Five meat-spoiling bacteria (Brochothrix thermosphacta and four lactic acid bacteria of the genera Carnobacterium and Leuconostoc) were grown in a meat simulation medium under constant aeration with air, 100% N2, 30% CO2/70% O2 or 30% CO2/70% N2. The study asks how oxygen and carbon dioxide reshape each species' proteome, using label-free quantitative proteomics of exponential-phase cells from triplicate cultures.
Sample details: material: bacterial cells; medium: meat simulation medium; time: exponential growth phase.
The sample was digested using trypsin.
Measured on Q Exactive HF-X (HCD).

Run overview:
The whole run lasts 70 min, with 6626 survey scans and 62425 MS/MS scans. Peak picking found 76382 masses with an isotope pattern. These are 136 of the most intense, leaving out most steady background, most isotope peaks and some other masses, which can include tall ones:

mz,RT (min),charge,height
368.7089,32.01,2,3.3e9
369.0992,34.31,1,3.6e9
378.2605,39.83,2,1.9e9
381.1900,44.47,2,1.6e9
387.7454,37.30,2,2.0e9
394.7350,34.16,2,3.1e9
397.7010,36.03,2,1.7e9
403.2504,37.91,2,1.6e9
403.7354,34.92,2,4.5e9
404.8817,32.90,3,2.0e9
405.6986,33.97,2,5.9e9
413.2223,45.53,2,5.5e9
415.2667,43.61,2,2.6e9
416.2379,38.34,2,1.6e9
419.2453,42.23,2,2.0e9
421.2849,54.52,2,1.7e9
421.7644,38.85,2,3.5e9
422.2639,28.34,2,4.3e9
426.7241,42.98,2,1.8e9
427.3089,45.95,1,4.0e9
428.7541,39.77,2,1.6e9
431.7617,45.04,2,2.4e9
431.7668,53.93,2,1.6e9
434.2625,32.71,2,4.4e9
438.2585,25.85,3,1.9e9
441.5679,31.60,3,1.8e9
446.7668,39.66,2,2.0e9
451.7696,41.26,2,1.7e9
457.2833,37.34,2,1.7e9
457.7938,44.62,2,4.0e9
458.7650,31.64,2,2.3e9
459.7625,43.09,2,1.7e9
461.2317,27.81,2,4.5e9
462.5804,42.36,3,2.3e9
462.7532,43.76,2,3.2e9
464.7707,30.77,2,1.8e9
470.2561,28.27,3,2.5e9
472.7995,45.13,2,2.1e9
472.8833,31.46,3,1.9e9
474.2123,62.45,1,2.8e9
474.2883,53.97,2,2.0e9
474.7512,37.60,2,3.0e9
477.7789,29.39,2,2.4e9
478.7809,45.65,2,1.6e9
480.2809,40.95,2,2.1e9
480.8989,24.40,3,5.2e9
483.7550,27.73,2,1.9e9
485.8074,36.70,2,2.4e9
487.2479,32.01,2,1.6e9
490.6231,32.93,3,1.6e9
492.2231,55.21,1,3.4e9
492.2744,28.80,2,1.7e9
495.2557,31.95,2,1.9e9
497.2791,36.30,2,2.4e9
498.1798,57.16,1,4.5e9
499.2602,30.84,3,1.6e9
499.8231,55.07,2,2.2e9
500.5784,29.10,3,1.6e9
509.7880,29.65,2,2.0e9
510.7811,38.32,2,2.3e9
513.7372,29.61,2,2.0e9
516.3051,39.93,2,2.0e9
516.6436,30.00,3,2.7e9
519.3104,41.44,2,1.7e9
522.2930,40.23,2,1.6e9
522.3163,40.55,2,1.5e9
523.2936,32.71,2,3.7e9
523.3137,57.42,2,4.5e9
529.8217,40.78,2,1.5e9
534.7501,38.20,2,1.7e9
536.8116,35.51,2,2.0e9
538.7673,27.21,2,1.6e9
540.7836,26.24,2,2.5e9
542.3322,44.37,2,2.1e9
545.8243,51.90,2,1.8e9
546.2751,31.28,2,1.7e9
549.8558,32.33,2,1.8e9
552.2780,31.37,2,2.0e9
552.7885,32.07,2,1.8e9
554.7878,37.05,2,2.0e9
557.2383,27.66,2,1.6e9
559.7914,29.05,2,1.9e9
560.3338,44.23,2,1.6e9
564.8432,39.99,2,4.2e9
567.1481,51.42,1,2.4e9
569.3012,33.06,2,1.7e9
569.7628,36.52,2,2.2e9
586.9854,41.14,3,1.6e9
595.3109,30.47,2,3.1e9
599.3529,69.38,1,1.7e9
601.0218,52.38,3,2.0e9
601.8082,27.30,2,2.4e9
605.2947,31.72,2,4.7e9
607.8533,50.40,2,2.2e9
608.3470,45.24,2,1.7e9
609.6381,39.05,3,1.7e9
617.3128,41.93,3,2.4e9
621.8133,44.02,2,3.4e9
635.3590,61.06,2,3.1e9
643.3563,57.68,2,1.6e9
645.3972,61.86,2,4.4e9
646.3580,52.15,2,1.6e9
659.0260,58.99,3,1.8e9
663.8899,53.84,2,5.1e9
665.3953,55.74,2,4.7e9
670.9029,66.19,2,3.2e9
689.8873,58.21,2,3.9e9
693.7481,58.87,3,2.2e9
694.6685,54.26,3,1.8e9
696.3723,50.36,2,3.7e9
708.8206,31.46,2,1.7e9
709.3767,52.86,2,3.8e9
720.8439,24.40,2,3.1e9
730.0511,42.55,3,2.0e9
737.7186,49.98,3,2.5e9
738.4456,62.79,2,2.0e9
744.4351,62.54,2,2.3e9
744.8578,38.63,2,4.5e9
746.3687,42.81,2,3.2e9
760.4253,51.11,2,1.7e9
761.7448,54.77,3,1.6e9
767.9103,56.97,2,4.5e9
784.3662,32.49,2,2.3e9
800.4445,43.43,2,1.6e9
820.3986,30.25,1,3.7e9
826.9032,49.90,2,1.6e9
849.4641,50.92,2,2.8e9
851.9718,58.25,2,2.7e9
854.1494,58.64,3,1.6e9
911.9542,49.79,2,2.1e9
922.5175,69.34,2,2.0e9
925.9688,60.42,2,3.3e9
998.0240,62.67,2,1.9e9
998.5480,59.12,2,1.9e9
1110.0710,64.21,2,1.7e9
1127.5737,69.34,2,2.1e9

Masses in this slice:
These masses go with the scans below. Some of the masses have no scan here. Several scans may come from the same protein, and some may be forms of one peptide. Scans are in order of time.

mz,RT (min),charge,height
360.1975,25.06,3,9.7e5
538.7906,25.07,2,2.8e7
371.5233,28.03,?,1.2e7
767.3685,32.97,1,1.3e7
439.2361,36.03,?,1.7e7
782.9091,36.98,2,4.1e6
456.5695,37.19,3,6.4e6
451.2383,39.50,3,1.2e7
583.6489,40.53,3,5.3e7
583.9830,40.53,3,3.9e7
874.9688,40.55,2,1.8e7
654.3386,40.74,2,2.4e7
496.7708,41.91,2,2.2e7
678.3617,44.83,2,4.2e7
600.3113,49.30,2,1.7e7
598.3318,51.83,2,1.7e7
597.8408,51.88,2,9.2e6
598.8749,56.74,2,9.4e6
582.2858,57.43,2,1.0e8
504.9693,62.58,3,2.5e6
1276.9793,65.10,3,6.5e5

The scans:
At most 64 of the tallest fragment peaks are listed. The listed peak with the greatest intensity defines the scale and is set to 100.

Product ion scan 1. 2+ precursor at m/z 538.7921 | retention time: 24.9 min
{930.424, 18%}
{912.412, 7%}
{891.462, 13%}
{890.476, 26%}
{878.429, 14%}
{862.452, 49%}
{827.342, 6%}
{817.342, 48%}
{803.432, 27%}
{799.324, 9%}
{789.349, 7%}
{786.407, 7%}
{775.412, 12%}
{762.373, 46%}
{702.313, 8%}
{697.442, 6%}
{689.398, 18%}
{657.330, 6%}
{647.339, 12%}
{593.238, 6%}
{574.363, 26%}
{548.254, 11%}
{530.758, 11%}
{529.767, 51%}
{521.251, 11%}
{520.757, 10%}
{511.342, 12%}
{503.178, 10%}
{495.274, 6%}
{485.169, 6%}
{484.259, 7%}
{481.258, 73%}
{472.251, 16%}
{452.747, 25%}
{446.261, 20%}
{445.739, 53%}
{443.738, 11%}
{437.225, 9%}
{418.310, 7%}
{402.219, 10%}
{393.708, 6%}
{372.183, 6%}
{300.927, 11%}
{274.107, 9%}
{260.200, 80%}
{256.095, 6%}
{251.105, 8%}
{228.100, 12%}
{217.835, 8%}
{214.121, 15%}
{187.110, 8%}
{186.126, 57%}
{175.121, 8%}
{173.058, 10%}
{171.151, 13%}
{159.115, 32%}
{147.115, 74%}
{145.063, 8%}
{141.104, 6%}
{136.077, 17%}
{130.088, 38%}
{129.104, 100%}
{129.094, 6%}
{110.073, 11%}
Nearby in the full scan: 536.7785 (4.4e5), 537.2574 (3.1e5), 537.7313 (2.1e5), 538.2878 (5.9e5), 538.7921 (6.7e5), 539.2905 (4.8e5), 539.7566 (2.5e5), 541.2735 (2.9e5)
Ranked matches: {"SVKDEETIR": 0.90}
Peak assignments: 159.12 = a2, 175.12 = y1, 187.11 = b2, 437.23 = y7-NH3^2, 445.74 = y7^2, 495.27 = y8^2, 647.34 = y5, 762.37 = y6, 890.48 = y7

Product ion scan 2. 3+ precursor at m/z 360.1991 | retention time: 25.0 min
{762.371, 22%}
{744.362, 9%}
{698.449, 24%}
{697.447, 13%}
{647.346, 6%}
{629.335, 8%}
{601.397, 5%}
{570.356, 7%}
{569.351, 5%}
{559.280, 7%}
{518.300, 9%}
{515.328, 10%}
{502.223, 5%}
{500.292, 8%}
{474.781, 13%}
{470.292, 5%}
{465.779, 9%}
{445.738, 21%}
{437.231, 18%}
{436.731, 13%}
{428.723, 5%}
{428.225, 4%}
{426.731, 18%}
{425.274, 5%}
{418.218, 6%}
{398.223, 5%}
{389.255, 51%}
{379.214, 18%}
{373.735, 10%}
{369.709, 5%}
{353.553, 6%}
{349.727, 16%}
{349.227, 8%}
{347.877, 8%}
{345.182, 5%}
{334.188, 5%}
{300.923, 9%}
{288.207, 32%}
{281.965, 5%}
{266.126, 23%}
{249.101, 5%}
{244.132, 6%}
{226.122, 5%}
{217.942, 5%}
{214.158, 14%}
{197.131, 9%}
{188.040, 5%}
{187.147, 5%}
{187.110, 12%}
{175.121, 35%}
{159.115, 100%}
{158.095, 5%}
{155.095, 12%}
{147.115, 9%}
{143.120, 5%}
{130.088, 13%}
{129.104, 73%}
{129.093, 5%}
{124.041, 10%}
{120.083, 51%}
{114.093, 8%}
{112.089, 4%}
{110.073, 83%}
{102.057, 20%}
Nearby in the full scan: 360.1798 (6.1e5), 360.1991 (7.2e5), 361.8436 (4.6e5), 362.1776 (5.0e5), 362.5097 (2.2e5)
Ranked matches: {"SVKDEETIR isolated at M+2": 0.99}
Peak assignments: 102.06 = immonium E, 112.09 = immonium R-NH3, 158.10 = y1-NH3, 159.12 = a2, 175.12 = y1, 187.11 = b2, 288.21 = y2, 389.26 = y3, 436.73 = y7-H2O^2, 437.23 = y7-H2O^2 13C, 445.74 = y7^2, 500.29 = y4-H2O, 502.22 = internal KDEE, 518.30 = y4, 559.28 = b5, 629.34 = y5-H2O, 647.35 = y5, 744.36 = y6-H2O, 762.37 = y6

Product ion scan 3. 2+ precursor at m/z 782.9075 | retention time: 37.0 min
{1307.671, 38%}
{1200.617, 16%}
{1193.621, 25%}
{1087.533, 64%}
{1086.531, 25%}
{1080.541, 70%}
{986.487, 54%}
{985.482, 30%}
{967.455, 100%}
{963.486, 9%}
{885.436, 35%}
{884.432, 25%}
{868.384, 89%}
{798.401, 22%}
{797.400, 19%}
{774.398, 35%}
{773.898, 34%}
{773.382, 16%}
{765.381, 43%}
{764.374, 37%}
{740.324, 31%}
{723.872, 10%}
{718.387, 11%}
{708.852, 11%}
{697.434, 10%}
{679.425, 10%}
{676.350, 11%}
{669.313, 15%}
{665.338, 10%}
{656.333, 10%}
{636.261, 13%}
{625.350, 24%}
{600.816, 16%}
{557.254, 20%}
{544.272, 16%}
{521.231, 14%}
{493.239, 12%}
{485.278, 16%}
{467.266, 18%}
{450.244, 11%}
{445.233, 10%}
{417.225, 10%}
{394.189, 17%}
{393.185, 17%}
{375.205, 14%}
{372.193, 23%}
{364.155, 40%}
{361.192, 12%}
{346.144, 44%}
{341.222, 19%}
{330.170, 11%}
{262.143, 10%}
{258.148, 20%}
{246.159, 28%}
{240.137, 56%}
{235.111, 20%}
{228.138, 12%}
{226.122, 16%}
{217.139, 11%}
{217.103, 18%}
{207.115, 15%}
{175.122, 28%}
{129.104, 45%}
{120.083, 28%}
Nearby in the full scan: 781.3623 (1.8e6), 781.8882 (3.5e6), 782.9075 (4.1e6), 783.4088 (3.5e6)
Ranked matches: {"EKNLLVQC[+57.0215]YQNR": 0.99}
Peak assignments: 175.12 = y1, 240.14 = b2-H2O, 258.15 = b2, 341.22 = internal NLL, 372.19 = b3, 417.23 = y3, 467.27 = b4-H2O, 485.28 = b4, 679.43 = b6-H2O, 697.43 = b6, 718.39 = y11^2, 740.32 = y5, 773.90 = prec-H2O^2, 774.40 = prec-NH3^2, 868.38 = y6, 967.46 = y7, 1080.54 = y8, 1193.62 = y9, 1307.67 = y10
Probable second peptide in the scan: FSELTTSGDHIEAR (2+, m/z 781.89): 235.11 = b2, 246.16 = y2, 364.16 = b3, 375.21 = y3, 625.35 = y5, 797.40 = y7, 884.43 = y8, 985.48 = y9, 1086.53 = y10

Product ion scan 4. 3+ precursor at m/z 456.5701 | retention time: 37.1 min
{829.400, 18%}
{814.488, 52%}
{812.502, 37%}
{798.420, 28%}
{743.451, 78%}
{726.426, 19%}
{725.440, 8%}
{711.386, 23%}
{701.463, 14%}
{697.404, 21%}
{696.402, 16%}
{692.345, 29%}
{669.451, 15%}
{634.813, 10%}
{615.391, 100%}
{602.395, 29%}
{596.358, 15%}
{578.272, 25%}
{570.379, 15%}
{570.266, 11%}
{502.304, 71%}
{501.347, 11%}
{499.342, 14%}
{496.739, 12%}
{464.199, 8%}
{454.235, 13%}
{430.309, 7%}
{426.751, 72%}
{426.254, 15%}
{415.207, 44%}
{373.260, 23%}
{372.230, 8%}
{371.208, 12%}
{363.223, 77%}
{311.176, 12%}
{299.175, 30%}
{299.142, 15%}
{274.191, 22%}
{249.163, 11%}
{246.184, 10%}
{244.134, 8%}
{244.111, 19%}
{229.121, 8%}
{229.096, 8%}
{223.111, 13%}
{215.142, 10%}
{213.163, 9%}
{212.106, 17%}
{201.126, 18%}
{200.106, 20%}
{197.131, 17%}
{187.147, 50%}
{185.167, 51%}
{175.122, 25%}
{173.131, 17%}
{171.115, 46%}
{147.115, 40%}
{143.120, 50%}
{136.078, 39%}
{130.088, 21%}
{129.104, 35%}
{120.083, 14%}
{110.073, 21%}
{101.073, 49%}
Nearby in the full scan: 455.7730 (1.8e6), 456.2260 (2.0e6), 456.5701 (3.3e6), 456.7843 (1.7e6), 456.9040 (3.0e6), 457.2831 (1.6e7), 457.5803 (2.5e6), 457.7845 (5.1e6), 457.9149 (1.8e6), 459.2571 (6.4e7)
Ranked matches: {"VIYYHGWQSSK": 0.99}
Peak assignments: 101.07 = immonium Q, 110.07 = immonium H, 129.10 = y1-H2O, 130.09 = y1-NH3, 136.08 = immonium Y, 147.12 = y1, 185.17 = a2, 213.16 = b2, 415.21 = y7^2, 496.74 = y8^2, 578.27 = y9^2, 634.81 = y10^2, 692.35 = y6, 829.40 = y7

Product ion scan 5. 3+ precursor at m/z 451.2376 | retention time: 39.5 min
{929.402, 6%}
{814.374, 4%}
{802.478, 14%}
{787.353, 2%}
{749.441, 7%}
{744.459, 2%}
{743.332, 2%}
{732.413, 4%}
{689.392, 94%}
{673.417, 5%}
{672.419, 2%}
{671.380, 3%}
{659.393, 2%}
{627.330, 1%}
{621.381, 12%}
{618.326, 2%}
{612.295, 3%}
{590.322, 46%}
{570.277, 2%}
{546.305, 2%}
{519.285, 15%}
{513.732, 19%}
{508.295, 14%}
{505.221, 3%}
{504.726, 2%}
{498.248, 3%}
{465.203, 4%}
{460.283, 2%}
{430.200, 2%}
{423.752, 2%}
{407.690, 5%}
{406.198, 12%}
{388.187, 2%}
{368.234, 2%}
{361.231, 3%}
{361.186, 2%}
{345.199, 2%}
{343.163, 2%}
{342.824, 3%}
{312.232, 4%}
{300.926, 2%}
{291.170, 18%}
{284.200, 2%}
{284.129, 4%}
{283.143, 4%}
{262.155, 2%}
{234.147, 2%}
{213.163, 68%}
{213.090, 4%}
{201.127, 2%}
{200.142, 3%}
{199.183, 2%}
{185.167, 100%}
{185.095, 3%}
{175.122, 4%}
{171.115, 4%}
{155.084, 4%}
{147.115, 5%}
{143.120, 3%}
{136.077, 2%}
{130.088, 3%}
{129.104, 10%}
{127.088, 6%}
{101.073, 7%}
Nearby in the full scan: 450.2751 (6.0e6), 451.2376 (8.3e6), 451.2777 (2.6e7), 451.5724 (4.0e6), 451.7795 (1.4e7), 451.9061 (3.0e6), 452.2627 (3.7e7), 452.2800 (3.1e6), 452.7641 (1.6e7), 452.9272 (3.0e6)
Ranked matches: {"VLLPDAMNHGER": 0.95}
Peak assignments: 175.12 = y1, 185.17 = a2, 213.16 = b2, 284.13 = internal PDA, 342.82 = y9^3, 361.19 = y3, 407.69 = y7^2, 465.20 = y8^2, 498.25 = y4, 504.73 = y9-H2O^2, 505.22 = y9-NH3^2, 513.73 = y9^2, 570.28 = y10^2, 612.30 = y5, 743.33 = y6, 814.37 = y7, 929.40 = y8
Probable second peptide in the scan: VLVAIDGSK (2+, m/z 451.28): 147.12 = y1, 234.15 = y2, 291.17 = y3, 312.23 = b3, 406.20 = y4, 519.29 = y5, 590.32 = y6, 689.39 = y7, 802.48 = y8

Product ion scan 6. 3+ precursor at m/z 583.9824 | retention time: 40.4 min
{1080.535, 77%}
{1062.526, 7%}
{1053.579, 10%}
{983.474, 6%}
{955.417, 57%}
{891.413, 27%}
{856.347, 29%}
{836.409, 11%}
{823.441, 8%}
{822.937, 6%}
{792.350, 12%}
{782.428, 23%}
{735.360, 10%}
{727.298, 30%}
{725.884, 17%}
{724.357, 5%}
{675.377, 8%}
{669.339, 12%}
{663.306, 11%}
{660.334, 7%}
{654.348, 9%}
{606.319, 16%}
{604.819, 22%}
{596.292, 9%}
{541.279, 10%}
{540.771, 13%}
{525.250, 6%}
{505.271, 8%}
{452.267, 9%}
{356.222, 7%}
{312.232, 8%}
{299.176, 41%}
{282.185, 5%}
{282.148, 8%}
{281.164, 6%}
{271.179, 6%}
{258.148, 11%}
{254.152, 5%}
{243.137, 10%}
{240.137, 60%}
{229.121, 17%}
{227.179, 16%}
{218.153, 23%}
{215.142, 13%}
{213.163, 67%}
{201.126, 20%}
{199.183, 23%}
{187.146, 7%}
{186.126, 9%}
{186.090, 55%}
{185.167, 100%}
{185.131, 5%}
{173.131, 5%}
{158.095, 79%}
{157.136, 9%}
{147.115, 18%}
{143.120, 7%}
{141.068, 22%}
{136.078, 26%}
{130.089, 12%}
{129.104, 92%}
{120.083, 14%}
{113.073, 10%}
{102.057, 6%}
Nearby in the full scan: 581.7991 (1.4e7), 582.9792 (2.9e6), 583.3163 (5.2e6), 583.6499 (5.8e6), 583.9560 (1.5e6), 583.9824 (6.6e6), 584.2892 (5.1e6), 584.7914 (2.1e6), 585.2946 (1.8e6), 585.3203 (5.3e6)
Ranked matches: {"NALIEKPFTETSAEAK isolated at M+1": 0.99}
Peak assignments: 102.06 = immonium E, 120.08 = immonium F, 129.10 = y1-H2O, 130.09 = y1-NH3, 147.12 = y1, 158.10 = a2, 186.09 = b2, 201.13 = y2-NH3, 218.15 = y2, 271.18 = a3, 281.16 = b3-H2O, 282.15 = b3-NH3, 299.18 = b3, 356.22 = internal LIE, 505.27 = y5, 540.77 = y10^2, 604.82 = y11^2, 606.32 = y6, 660.33 = y12-H2O^2, 663.31 = internal PFTETS, 669.34 = y12^2, 725.88 = y13^2, 735.36 = y7, 782.43 = y14^2, 836.41 = y8, 983.47 = y9, 1062.53 = y10-H2O, 1080.54 = y10

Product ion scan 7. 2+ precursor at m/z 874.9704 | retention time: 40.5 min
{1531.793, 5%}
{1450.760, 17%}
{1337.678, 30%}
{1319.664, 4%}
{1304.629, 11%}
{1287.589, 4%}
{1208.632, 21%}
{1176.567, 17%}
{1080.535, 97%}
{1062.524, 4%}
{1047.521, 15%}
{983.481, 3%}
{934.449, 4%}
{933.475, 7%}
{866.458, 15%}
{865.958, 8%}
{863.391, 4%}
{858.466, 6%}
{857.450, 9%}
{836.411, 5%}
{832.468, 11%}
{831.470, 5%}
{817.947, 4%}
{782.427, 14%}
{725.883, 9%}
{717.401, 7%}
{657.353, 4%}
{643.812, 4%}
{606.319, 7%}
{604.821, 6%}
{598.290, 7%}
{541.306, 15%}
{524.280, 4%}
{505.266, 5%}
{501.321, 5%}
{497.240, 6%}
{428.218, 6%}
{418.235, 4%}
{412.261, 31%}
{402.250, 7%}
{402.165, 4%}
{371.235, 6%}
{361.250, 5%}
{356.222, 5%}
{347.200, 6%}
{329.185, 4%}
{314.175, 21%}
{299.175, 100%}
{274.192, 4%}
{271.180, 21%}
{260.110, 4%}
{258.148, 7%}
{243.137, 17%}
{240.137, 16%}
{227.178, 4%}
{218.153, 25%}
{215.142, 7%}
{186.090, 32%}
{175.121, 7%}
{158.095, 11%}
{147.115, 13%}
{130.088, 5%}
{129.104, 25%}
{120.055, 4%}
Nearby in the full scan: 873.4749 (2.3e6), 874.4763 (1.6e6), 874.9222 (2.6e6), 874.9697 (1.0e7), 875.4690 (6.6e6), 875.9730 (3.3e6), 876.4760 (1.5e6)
Ranked matches: {"NALIEKPFTETSAEAK": 0.99}
Peak assignments: 129.10 = y1-H2O, 130.09 = y1-NH3, 147.12 = y1, 158.10 = a2, 186.09 = b2, 218.15 = y2, 227.18 = internal LI, 240.14 = internal EK-H2O, 258.15 = internal EK, 271.18 = a3, 299.18 = b3, 329.19 = y3-H2O, 347.20 = y3, 356.22 = internal LIE, 371.24 = internal IEK, 412.26 = b4, 418.24 = y4, 505.27 = y5, 524.28 = b5-NH3, 541.31 = b5, 604.82 = y11^2, 606.32 = y6, 657.35 = b12-H2O^2, 725.88 = y13^2, 782.43 = y14^2, 817.95 = y15^2, 836.41 = y8, 865.96 = prec-H2O^2, 866.46 = prec-NH3^2, 983.48 = y9, 1062.52 = y10-H2O, 1080.54 = y10, 1208.63 = y11, 1319.66 = y12-H2O, 1337.68 = y12, 1450.76 = y13, 1531.79 = b14
Probable second peptide in the scan: LEAMQENTDSEVQVR (2+, m/z 874.92): 175.12 = y1, 243.14 = b2, 274.19 = y2, 314.18 = b3, 402.25 = y3, 501.32 = y4, 717.40 = y6, 933.48 = y8, 1047.52 = y9, 1176.57 = y10, 1304.63 = y11

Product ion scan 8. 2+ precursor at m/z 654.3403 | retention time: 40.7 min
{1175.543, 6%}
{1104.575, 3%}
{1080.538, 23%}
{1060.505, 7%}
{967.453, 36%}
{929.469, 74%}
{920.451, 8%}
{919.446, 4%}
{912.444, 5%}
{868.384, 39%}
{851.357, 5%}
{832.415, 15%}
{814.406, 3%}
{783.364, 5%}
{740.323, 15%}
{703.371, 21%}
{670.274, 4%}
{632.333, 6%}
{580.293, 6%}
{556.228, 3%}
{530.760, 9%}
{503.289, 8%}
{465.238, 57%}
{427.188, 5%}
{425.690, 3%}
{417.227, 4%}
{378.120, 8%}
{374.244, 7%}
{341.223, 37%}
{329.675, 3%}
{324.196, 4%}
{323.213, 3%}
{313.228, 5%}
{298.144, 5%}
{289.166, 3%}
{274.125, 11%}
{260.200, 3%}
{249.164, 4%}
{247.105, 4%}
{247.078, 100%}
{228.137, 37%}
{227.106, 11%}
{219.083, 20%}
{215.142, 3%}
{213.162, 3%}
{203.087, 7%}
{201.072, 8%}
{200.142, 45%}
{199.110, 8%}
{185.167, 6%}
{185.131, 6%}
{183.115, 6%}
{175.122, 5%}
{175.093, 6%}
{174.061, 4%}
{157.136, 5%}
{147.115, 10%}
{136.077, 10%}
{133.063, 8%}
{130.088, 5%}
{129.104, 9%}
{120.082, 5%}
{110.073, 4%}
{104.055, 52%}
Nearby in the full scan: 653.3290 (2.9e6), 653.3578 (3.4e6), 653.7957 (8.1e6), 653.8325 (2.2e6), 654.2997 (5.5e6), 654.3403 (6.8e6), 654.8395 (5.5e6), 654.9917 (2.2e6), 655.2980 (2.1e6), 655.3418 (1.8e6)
Compared with scan 3, this peptide measures about 257.13 Da lighter. Shared peaks include that scan's y1, y3, y5, y6, y7 and y8. Shifted by that mass: that scan's b4 to 228.14 (b2 here).
Ranked matches: {"NLLVQC[+57.0215]YQNR": 0.99}
Peak assignments: 136.08 = immonium Y, 175.12 = y1, 200.14 = a2, 228.14 = b2, 289.17 = y2, 313.23 = a3, 323.21 = b3-H2O, 324.20 = b3-NH3, 341.22 = b3, 417.23 = y3, 580.29 = y4, 740.32 = y5, 851.36 = y6-NH3, 868.38 = y6, 967.45 = y7, 1080.54 = y8
Probable second peptide in the scan: MDMPEAEENLK (2+, m/z 653.80): 147.12 = y1, 247.08 = b2, 260.20 = y2, 374.24 = y3, 378.12 = b3, 503.29 = y4, 632.33 = y5, 703.37 = y6, 832.42 = y7, 929.47 = y8, 1060.51 = y9, 1175.54 = y10

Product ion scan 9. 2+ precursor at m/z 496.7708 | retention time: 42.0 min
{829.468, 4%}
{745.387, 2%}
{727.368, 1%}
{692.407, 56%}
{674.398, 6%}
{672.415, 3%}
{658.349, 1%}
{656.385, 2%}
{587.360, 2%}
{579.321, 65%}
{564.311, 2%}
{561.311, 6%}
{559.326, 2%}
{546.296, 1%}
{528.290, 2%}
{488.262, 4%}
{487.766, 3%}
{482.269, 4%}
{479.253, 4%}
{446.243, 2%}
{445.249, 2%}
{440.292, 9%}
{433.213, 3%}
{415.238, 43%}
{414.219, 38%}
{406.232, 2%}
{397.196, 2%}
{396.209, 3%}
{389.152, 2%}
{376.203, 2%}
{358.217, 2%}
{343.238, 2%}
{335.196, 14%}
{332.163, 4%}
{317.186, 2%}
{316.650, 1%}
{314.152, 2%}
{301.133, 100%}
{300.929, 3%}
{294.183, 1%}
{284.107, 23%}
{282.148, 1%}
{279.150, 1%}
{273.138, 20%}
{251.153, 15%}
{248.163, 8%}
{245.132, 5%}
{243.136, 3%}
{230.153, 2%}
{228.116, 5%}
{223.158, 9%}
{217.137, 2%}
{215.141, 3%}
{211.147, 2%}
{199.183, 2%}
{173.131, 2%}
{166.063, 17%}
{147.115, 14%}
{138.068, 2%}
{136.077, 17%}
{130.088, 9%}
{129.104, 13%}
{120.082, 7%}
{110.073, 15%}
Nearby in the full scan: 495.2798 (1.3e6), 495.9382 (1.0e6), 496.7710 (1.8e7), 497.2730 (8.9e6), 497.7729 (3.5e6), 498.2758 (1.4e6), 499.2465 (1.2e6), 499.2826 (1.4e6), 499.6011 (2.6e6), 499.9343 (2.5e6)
Ranked matches: {"YHLPFSTK": 0.99}
Peak assignments: 110.07 = immonium H, 120.08 = immonium F, 129.10 = y1-H2O, 130.09 = y1-NH3, 136.08 = immonium Y, 147.12 = y1, 211.15 = internal LP, 217.14 = internal PF-CO, 223.16 = internal HL-CO, 230.15 = y2-H2O, 245.13 = internal PF, 248.16 = y2, 251.15 = internal HL, 273.14 = a2, 301.13 = b2, 314.15 = internal PFS-H2O, 317.19 = y3-H2O, 332.16 = internal PFS, 335.20 = y3, 358.22 = internal LPF, 396.21 = b3-H2O, 406.23 = y7-H2O^2, 414.22 = b3, 415.24 = y7^2, 433.21 = internal PFST, 445.25 = internal LPFS, 482.27 = y4, 487.77 = prec-H2O^2, 561.31 = y5-H2O, 579.32 = y5, 658.35 = b5, 674.40 = y6-H2O, 692.41 = y6, 727.37 = b6-H2O, 829.47 = y7

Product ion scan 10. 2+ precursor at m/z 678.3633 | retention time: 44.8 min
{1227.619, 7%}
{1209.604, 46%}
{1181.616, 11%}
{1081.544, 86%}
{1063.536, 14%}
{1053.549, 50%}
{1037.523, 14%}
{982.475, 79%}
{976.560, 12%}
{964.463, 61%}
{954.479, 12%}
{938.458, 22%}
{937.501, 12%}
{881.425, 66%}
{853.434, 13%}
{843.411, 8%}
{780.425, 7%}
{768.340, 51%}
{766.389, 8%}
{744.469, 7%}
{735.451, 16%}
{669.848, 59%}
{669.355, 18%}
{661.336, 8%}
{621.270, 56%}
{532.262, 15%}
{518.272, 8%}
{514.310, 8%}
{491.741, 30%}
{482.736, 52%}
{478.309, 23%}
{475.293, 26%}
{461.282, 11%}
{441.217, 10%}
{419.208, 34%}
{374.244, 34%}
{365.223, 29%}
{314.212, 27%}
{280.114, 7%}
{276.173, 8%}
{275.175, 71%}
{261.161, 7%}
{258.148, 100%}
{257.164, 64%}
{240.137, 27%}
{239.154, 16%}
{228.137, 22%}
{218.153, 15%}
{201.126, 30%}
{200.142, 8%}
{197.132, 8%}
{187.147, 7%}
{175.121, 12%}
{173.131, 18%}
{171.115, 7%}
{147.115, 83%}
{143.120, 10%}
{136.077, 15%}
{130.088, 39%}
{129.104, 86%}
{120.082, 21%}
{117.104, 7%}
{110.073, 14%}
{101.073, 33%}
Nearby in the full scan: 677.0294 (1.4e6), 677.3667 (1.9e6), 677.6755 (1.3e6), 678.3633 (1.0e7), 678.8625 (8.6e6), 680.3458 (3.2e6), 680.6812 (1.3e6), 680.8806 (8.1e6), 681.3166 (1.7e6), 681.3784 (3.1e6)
Ranked matches: {"RFDSDFLTVQK": 0.99}
Peak assignments: 101.07 = immonium Q, 120.08 = immonium F, 129.10 = y1-H2O, 130.09 = y1-NH3, 147.12 = y1, 173.13 = internal TV-CO, 200.14 = internal VQ-CO, 201.13 = internal TV, 228.14 = internal VQ, 257.16 = y2-H2O, 258.15 = y2-NH3, 261.16 = internal FL, 275.18 = y2, 314.21 = internal LTV, 374.24 = y3, 419.21 = b3, 441.22 = b7^2, 461.28 = internal FLTV, 475.29 = y4, 482.74 = b8-H2O^2, 491.74 = b8^2, 621.27 = b5, 669.36 = prec-H2O^2, 669.85 = prec-NH3^2, 735.45 = y6, 768.34 = b6, 853.43 = a7, 881.43 = b7, 954.48 = a8, 964.46 = b8-H2O, 982.48 = b8, 1053.55 = a9, 1063.54 = b9-H2O, 1081.54 = b9, 1181.62 = a10, 1209.60 = b10

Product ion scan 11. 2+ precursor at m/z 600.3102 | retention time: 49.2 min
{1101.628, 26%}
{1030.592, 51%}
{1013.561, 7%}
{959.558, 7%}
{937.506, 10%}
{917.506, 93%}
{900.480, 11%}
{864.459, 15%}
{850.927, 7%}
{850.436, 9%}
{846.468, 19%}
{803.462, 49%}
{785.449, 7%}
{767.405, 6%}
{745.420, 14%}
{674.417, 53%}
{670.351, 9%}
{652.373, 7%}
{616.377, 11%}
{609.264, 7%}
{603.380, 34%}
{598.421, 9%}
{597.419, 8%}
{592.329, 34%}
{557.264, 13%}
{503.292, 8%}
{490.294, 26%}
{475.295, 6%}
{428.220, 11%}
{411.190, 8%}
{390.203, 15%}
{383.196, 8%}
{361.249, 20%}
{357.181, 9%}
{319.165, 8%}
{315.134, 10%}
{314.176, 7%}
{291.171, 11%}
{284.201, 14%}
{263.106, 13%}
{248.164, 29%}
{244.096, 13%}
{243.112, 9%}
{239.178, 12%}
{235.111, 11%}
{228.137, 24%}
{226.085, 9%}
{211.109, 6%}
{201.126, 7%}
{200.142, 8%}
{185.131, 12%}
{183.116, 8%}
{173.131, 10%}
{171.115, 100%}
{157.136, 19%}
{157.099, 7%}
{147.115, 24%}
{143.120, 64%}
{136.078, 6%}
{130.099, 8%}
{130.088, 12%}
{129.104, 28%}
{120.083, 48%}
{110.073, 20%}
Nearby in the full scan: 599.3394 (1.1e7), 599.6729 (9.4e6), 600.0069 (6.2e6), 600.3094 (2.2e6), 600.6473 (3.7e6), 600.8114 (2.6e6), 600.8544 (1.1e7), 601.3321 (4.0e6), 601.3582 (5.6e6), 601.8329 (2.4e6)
Relative to scan 10, the neutral mass is about 156.11 Da lighter. The peaks in common include scan 10's y1 and y4. Moved by the same mass: that scan's b3 to 263.11 (b2 here).
Ranked matches: {"FDSDFLTVQK": 0.90}
Peak assignments: 120.08 = immonium F, 130.09 = y1-NH3, 147.12 = y1, 235.11 = a2, 263.11 = b2, 475.30 = y4, 937.51 = y8

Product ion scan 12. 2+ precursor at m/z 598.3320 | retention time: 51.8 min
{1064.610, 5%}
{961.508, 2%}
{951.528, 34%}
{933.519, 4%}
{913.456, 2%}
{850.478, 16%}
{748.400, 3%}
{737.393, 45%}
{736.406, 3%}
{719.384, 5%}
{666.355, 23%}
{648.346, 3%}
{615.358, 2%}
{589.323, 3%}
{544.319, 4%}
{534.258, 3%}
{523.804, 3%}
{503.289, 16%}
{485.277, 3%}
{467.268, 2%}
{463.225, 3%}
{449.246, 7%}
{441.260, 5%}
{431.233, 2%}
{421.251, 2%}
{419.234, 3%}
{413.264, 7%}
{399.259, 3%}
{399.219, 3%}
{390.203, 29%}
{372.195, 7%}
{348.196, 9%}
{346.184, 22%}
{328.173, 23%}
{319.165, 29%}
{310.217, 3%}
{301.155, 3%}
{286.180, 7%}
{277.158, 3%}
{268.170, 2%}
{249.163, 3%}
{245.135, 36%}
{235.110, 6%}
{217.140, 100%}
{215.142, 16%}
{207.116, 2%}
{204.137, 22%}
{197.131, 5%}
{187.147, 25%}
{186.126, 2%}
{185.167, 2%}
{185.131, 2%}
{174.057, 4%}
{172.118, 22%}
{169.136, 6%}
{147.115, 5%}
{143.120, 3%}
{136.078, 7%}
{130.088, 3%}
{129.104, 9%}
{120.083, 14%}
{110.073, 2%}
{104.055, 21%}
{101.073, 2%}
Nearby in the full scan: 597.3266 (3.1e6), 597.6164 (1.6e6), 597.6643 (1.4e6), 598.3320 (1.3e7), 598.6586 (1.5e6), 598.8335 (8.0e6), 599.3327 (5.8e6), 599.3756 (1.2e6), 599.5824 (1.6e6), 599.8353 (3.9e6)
Ranked matches: {"MLTIAYIAN[+0.9840]GK": 0.99}
Peak assignments: 104.06 = immonium M, 129.10 = y1-H2O, 130.09 = y1-NH3, 136.08 = immonium Y, 147.12 = y1, 185.13 = internal IA, 186.13 = y2-H2O, 187.15 = internal LT-CO, 197.13 = internal LT-H2O, 204.14 = y2, 207.12 = internal AY-CO, 215.14 = internal LT, 217.14 = a2, 235.11 = internal AY, 245.14 = b2, 249.16 = internal YI-CO, 268.17 = internal TIA-H2O, 277.16 = internal YI, 286.18 = internal TIA, 301.16 = y3-H2O, 319.17 = y3, 328.17 = b3-H2O, 346.18 = b3, 348.20 = internal IAY, 372.20 = y4-H2O, 390.20 = y4, 419.23 = internal AYIA, 441.26 = b4-H2O, 449.25 = internal TIAY, 463.23 = internal YIAN[+0.9840], 503.29 = y5, 523.80 = y10-H2O^2, 589.32 = prec-H2O^2, 666.36 = y6, 737.39 = y7, 850.48 = y8, 933.52 = y9-H2O, 951.53 = y9, 1064.61 = y10

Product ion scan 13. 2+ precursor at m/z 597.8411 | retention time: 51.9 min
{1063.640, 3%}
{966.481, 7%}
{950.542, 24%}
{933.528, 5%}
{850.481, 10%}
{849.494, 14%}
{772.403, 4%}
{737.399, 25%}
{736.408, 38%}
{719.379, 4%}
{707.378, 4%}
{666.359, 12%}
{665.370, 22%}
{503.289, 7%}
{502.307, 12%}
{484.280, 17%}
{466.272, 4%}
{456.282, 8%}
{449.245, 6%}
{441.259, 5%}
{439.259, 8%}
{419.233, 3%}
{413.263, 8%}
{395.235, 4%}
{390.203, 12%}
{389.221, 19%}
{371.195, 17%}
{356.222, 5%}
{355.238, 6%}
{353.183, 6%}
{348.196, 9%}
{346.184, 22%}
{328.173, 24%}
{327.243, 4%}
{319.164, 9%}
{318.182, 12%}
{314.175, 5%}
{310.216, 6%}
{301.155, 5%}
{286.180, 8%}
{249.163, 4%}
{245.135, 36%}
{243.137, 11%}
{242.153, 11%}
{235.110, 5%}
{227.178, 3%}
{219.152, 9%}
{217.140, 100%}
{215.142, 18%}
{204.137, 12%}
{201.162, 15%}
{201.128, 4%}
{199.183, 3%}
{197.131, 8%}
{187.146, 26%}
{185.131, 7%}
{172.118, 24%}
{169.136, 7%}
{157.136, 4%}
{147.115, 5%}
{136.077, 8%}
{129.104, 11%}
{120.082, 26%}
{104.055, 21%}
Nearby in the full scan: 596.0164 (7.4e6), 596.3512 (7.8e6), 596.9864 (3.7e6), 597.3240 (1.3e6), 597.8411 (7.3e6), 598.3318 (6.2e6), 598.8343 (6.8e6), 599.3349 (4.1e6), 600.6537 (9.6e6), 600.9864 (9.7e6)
Against scan 12, the neutral mass is about 0.98 Da lighter. The peaks in common include scan 12's b2, b3, y1 and y2. Shifted by that mass: that scan's y3 to 318.18, y4 to 389.22, y5 to 502.31, y6 to 665.37, y7 to 736.41.
Ranked matches: {"MLTIAYIANGK": 0.99}
Peak assignments: 104.06 = immonium M, 129.10 = y1-H2O, 136.08 = immonium Y, 147.12 = y1, 157.14 = internal IA-CO, 185.13 = internal IA, 187.15 = internal LT-CO, 197.13 = internal LT-H2O, 204.14 = y2, 215.14 = internal LT, 217.14 = a2, 235.11 = internal AY, 245.14 = b2, 286.18 = internal TIA, 301.16 = y3-NH3, 318.18 = y3, 328.17 = b3-H2O, 346.18 = b3, 348.20 = internal IAY, 389.22 = y4, 419.23 = internal AYIA, 441.26 = b4-H2O, 449.25 = internal TIAY, 502.31 = y5, 665.37 = y6, 719.38 = y7-NH3, 736.41 = y7, 849.49 = y8, 950.54 = y9

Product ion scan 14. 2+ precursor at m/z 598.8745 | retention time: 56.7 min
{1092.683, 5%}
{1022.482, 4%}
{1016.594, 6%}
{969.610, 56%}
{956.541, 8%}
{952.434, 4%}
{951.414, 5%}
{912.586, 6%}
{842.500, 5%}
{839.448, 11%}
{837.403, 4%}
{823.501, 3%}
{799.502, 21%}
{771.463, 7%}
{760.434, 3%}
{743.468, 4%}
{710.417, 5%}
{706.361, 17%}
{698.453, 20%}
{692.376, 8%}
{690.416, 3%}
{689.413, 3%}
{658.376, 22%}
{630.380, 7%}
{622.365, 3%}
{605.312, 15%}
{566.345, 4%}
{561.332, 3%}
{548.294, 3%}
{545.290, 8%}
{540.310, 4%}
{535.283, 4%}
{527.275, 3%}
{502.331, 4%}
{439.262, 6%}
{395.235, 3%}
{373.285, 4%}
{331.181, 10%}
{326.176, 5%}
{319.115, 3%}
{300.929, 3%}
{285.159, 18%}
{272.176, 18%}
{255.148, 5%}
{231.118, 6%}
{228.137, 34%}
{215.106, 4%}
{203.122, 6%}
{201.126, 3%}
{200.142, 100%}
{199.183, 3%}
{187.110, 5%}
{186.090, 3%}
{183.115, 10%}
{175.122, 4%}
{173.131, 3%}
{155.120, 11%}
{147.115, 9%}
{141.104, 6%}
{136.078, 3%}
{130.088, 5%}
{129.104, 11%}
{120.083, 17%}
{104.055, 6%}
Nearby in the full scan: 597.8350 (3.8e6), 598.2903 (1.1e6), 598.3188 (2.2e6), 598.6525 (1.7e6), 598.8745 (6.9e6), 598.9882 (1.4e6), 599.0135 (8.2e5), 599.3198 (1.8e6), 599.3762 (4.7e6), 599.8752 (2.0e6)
Ranked matches: {"NIGITPVELLK": 0.99}
Peak assignments: 129.10 = y1-H2O, 130.09 = y1-NH3, 147.12 = y1, 200.14 = a2, 228.14 = b2, 285.16 = b3, 326.18 = internal PVE, 373.29 = y3, 439.26 = internal PVEL, 502.33 = y4, 698.45 = y6, 799.50 = y7, 912.59 = y8, 969.61 = y9
Probable second peptide in the scan: RFPGSIIANMTGFEPR (3+, m/z 598.32): 175.12 = y1, 272.18 = y2, 545.29 = b5, 548.29 = y4, 605.31 = y5, 658.38 = b6, 706.36 = y6, 771.46 = b7, 837.40 = y7, 842.50 = b8, 956.54 = b9, 1022.48 = y9

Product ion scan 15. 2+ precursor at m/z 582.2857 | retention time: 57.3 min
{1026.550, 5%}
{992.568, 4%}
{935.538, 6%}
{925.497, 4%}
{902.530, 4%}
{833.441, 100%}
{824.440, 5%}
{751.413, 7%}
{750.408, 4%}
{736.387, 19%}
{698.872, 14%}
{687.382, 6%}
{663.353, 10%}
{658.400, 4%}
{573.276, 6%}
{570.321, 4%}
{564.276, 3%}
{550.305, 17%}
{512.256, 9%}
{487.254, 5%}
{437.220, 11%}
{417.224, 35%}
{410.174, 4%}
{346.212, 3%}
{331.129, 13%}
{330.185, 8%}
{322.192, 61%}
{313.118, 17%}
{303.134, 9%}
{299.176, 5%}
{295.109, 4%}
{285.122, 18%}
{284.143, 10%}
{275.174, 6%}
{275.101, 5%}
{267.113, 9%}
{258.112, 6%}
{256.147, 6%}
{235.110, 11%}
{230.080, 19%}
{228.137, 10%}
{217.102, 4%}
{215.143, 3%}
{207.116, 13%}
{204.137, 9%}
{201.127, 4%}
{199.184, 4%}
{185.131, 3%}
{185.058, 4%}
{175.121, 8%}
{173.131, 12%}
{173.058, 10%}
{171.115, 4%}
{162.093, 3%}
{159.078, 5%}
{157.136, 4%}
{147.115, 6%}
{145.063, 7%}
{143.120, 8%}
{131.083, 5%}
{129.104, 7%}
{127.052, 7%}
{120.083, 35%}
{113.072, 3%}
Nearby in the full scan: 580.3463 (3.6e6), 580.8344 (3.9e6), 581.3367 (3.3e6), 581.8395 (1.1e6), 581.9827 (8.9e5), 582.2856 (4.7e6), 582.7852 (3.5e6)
Ranked matches: no reliable match

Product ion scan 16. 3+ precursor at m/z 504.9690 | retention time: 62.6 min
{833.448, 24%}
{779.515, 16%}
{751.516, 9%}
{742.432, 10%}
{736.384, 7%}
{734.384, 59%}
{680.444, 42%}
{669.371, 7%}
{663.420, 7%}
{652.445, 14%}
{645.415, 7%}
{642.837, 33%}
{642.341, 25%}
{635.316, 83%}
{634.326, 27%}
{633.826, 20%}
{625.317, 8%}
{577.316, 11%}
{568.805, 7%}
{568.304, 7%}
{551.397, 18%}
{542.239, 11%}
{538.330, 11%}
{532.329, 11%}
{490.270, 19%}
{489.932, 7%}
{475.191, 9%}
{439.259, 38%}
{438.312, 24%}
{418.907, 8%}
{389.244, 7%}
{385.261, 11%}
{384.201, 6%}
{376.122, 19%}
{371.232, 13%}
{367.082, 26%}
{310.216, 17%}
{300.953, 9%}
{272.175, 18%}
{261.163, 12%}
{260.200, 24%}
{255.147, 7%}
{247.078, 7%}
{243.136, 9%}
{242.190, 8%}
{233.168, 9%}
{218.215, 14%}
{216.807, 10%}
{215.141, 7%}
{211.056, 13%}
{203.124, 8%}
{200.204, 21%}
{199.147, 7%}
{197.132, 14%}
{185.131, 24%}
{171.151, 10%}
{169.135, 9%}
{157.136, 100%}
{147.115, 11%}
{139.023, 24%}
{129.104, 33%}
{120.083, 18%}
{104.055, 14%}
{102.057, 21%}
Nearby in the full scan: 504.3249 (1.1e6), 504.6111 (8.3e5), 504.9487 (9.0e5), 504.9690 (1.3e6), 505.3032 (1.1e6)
Ranked matches: {"KIPVLEVVMDELK": 0.99}
Peak assignments: 102.06 = immonium E, 104.06 = immonium M, 129.10 = y1-H2O, 147.12 = y1, 242.19 = b2, 260.20 = y2, 310.22 = internal IPV, 371.23 = y3-H2O, 376.12 = internal MDE, 389.24 = y3, 438.31 = b4, 439.26 = internal PVLE, 475.19 = internal VMDE, 538.33 = internal PVLEV, 551.40 = b5, 635.32 = y5, 652.45 = a6, 663.42 = b6-NH3, 680.44 = b6, 734.38 = y6, 751.52 = a7, 779.52 = b7, 833.45 = y7

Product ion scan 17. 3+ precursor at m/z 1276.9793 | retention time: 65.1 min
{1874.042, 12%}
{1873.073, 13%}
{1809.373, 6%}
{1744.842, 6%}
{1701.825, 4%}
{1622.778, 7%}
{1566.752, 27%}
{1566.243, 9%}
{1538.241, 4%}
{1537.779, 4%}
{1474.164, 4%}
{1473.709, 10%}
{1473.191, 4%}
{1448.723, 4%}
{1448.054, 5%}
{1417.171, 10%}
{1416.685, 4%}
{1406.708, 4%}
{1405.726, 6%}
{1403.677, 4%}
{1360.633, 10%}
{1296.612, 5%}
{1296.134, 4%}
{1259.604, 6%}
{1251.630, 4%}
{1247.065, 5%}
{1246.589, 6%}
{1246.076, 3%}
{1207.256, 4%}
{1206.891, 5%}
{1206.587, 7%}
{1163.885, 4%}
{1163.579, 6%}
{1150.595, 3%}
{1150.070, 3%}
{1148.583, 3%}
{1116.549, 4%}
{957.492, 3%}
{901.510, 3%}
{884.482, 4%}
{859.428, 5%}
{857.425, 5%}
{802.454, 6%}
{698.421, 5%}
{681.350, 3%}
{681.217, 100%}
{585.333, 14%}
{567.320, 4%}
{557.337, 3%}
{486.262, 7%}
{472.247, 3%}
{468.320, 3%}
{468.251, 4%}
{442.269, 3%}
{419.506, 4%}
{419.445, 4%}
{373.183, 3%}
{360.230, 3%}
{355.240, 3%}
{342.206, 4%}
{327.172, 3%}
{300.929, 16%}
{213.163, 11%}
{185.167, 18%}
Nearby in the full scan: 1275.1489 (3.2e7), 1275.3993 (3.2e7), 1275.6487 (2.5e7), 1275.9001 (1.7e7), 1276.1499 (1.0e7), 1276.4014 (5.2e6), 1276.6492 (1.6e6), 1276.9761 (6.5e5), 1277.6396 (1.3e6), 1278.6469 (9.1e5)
Ranked matches: {"VIESGVLGEILEVEMHYDYFRPEVPESVTNYSK": 0.90}
Peak assignments: 185.17 = a2, 213.16 = b2, 342.21 = b3, 468.25 = b5-H2O, 486.26 = b5, 557.34 = a6, 567.32 = b6-H2O, 585.33 = b6, 698.42 = b7, 884.48 = b9, 1246.08 = y20^2, 1416.69 = y23^2, 1566.24 = y26^2, 1566.75 = y26^2 13C, 1622.78 = y27^2

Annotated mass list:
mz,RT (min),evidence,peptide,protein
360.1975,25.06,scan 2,SVKDEETIR isolated at M+2,Gfo/Idh/MocA family oxidoreductase (A0AAW9JN43)
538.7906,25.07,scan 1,SVKDEETIR,Gfo/Idh/MocA family oxidoreductase (A0AAW9JN43)
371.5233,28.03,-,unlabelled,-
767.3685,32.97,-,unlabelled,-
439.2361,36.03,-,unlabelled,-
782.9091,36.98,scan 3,EKNLLVQC[+57.0215]YQNR,Gfo/Idh/MocA family oxidoreductase (A0AAW9JN43)
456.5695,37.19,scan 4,VIYYHGWQSSK,Alpha/beta fold hydrolase (A0AAW9KA30)
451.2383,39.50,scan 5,VLLPDAMNHGER,Alpha/beta fold hydrolase (A0AAW9KA30)
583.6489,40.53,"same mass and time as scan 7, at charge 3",NALIEKPFTETSAEAK,Gfo/Idh/MocA family oxidoreductase (A0AAW9JN43)
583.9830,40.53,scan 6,NALIEKPFTETSAEAK isolated at M+1,Gfo/Idh/MocA family oxidoreductase (A0AAW9JN43)
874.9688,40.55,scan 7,NALIEKPFTETSAEAK,Gfo/Idh/MocA family oxidoreductase (A0AAW9JN43)
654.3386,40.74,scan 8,NLLVQC[+57.0215]YQNR,Gfo/Idh/MocA family oxidoreductase (A0AAW9JN43)
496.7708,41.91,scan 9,YHLPFSTK,Gfo/Idh/MocA family oxidoreductase (A0AAW9JN43)
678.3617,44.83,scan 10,RFDSDFLTVQK,Gfo/Idh/MocA family oxidoreductase (A0AAW9JN43)
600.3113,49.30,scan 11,FDSDFLTVQK,Gfo/Idh/MocA family oxidoreductase (A0AAW9JN43)
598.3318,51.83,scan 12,MLTIAYIAN[+0.9840]GK,Gfo/Idh/MocA family oxidoreductase (A0AAW9JN43)
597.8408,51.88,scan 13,MLTIAYIANGK,Gfo/Idh/MocA family oxidoreductase (A0AAW9JN43)
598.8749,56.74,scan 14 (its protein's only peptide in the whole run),NIGITPVELLK,Helix-turn-helix domain-containing protein (A0AAW9K8H9) (rests on one peptide)
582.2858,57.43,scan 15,unlabelled,-
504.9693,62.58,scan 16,KIPVLEVVMDELK,Alpha/beta fold hydrolase (A0AAW9KA30)
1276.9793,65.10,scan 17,VIESGVLGEILEVEMHYDYFRPEVPESVTNYSK,Gfo/Idh/MocA family oxidoreductase (A0AAW9JN43)

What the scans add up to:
- Scans 1, 2, 3, 6, 7, 8, 9, 10, 11, 12, 13 and 17: 9 peptides of Gfo/Idh/MocA family oxidoreductase (RAK27_04120, A0AAW9JN43). These scans cover residues 1-11, 16-23, 88-103, 111-166 and 317-325 of its 339 residues.
- Scans 4, 5 and 16: 3 peptides of Alpha/beta fold hydrolase (RAK27_14910, A0AAW9KA30). These scans cover residues 12-24, 31-41 and 58-69 of its 256 residues.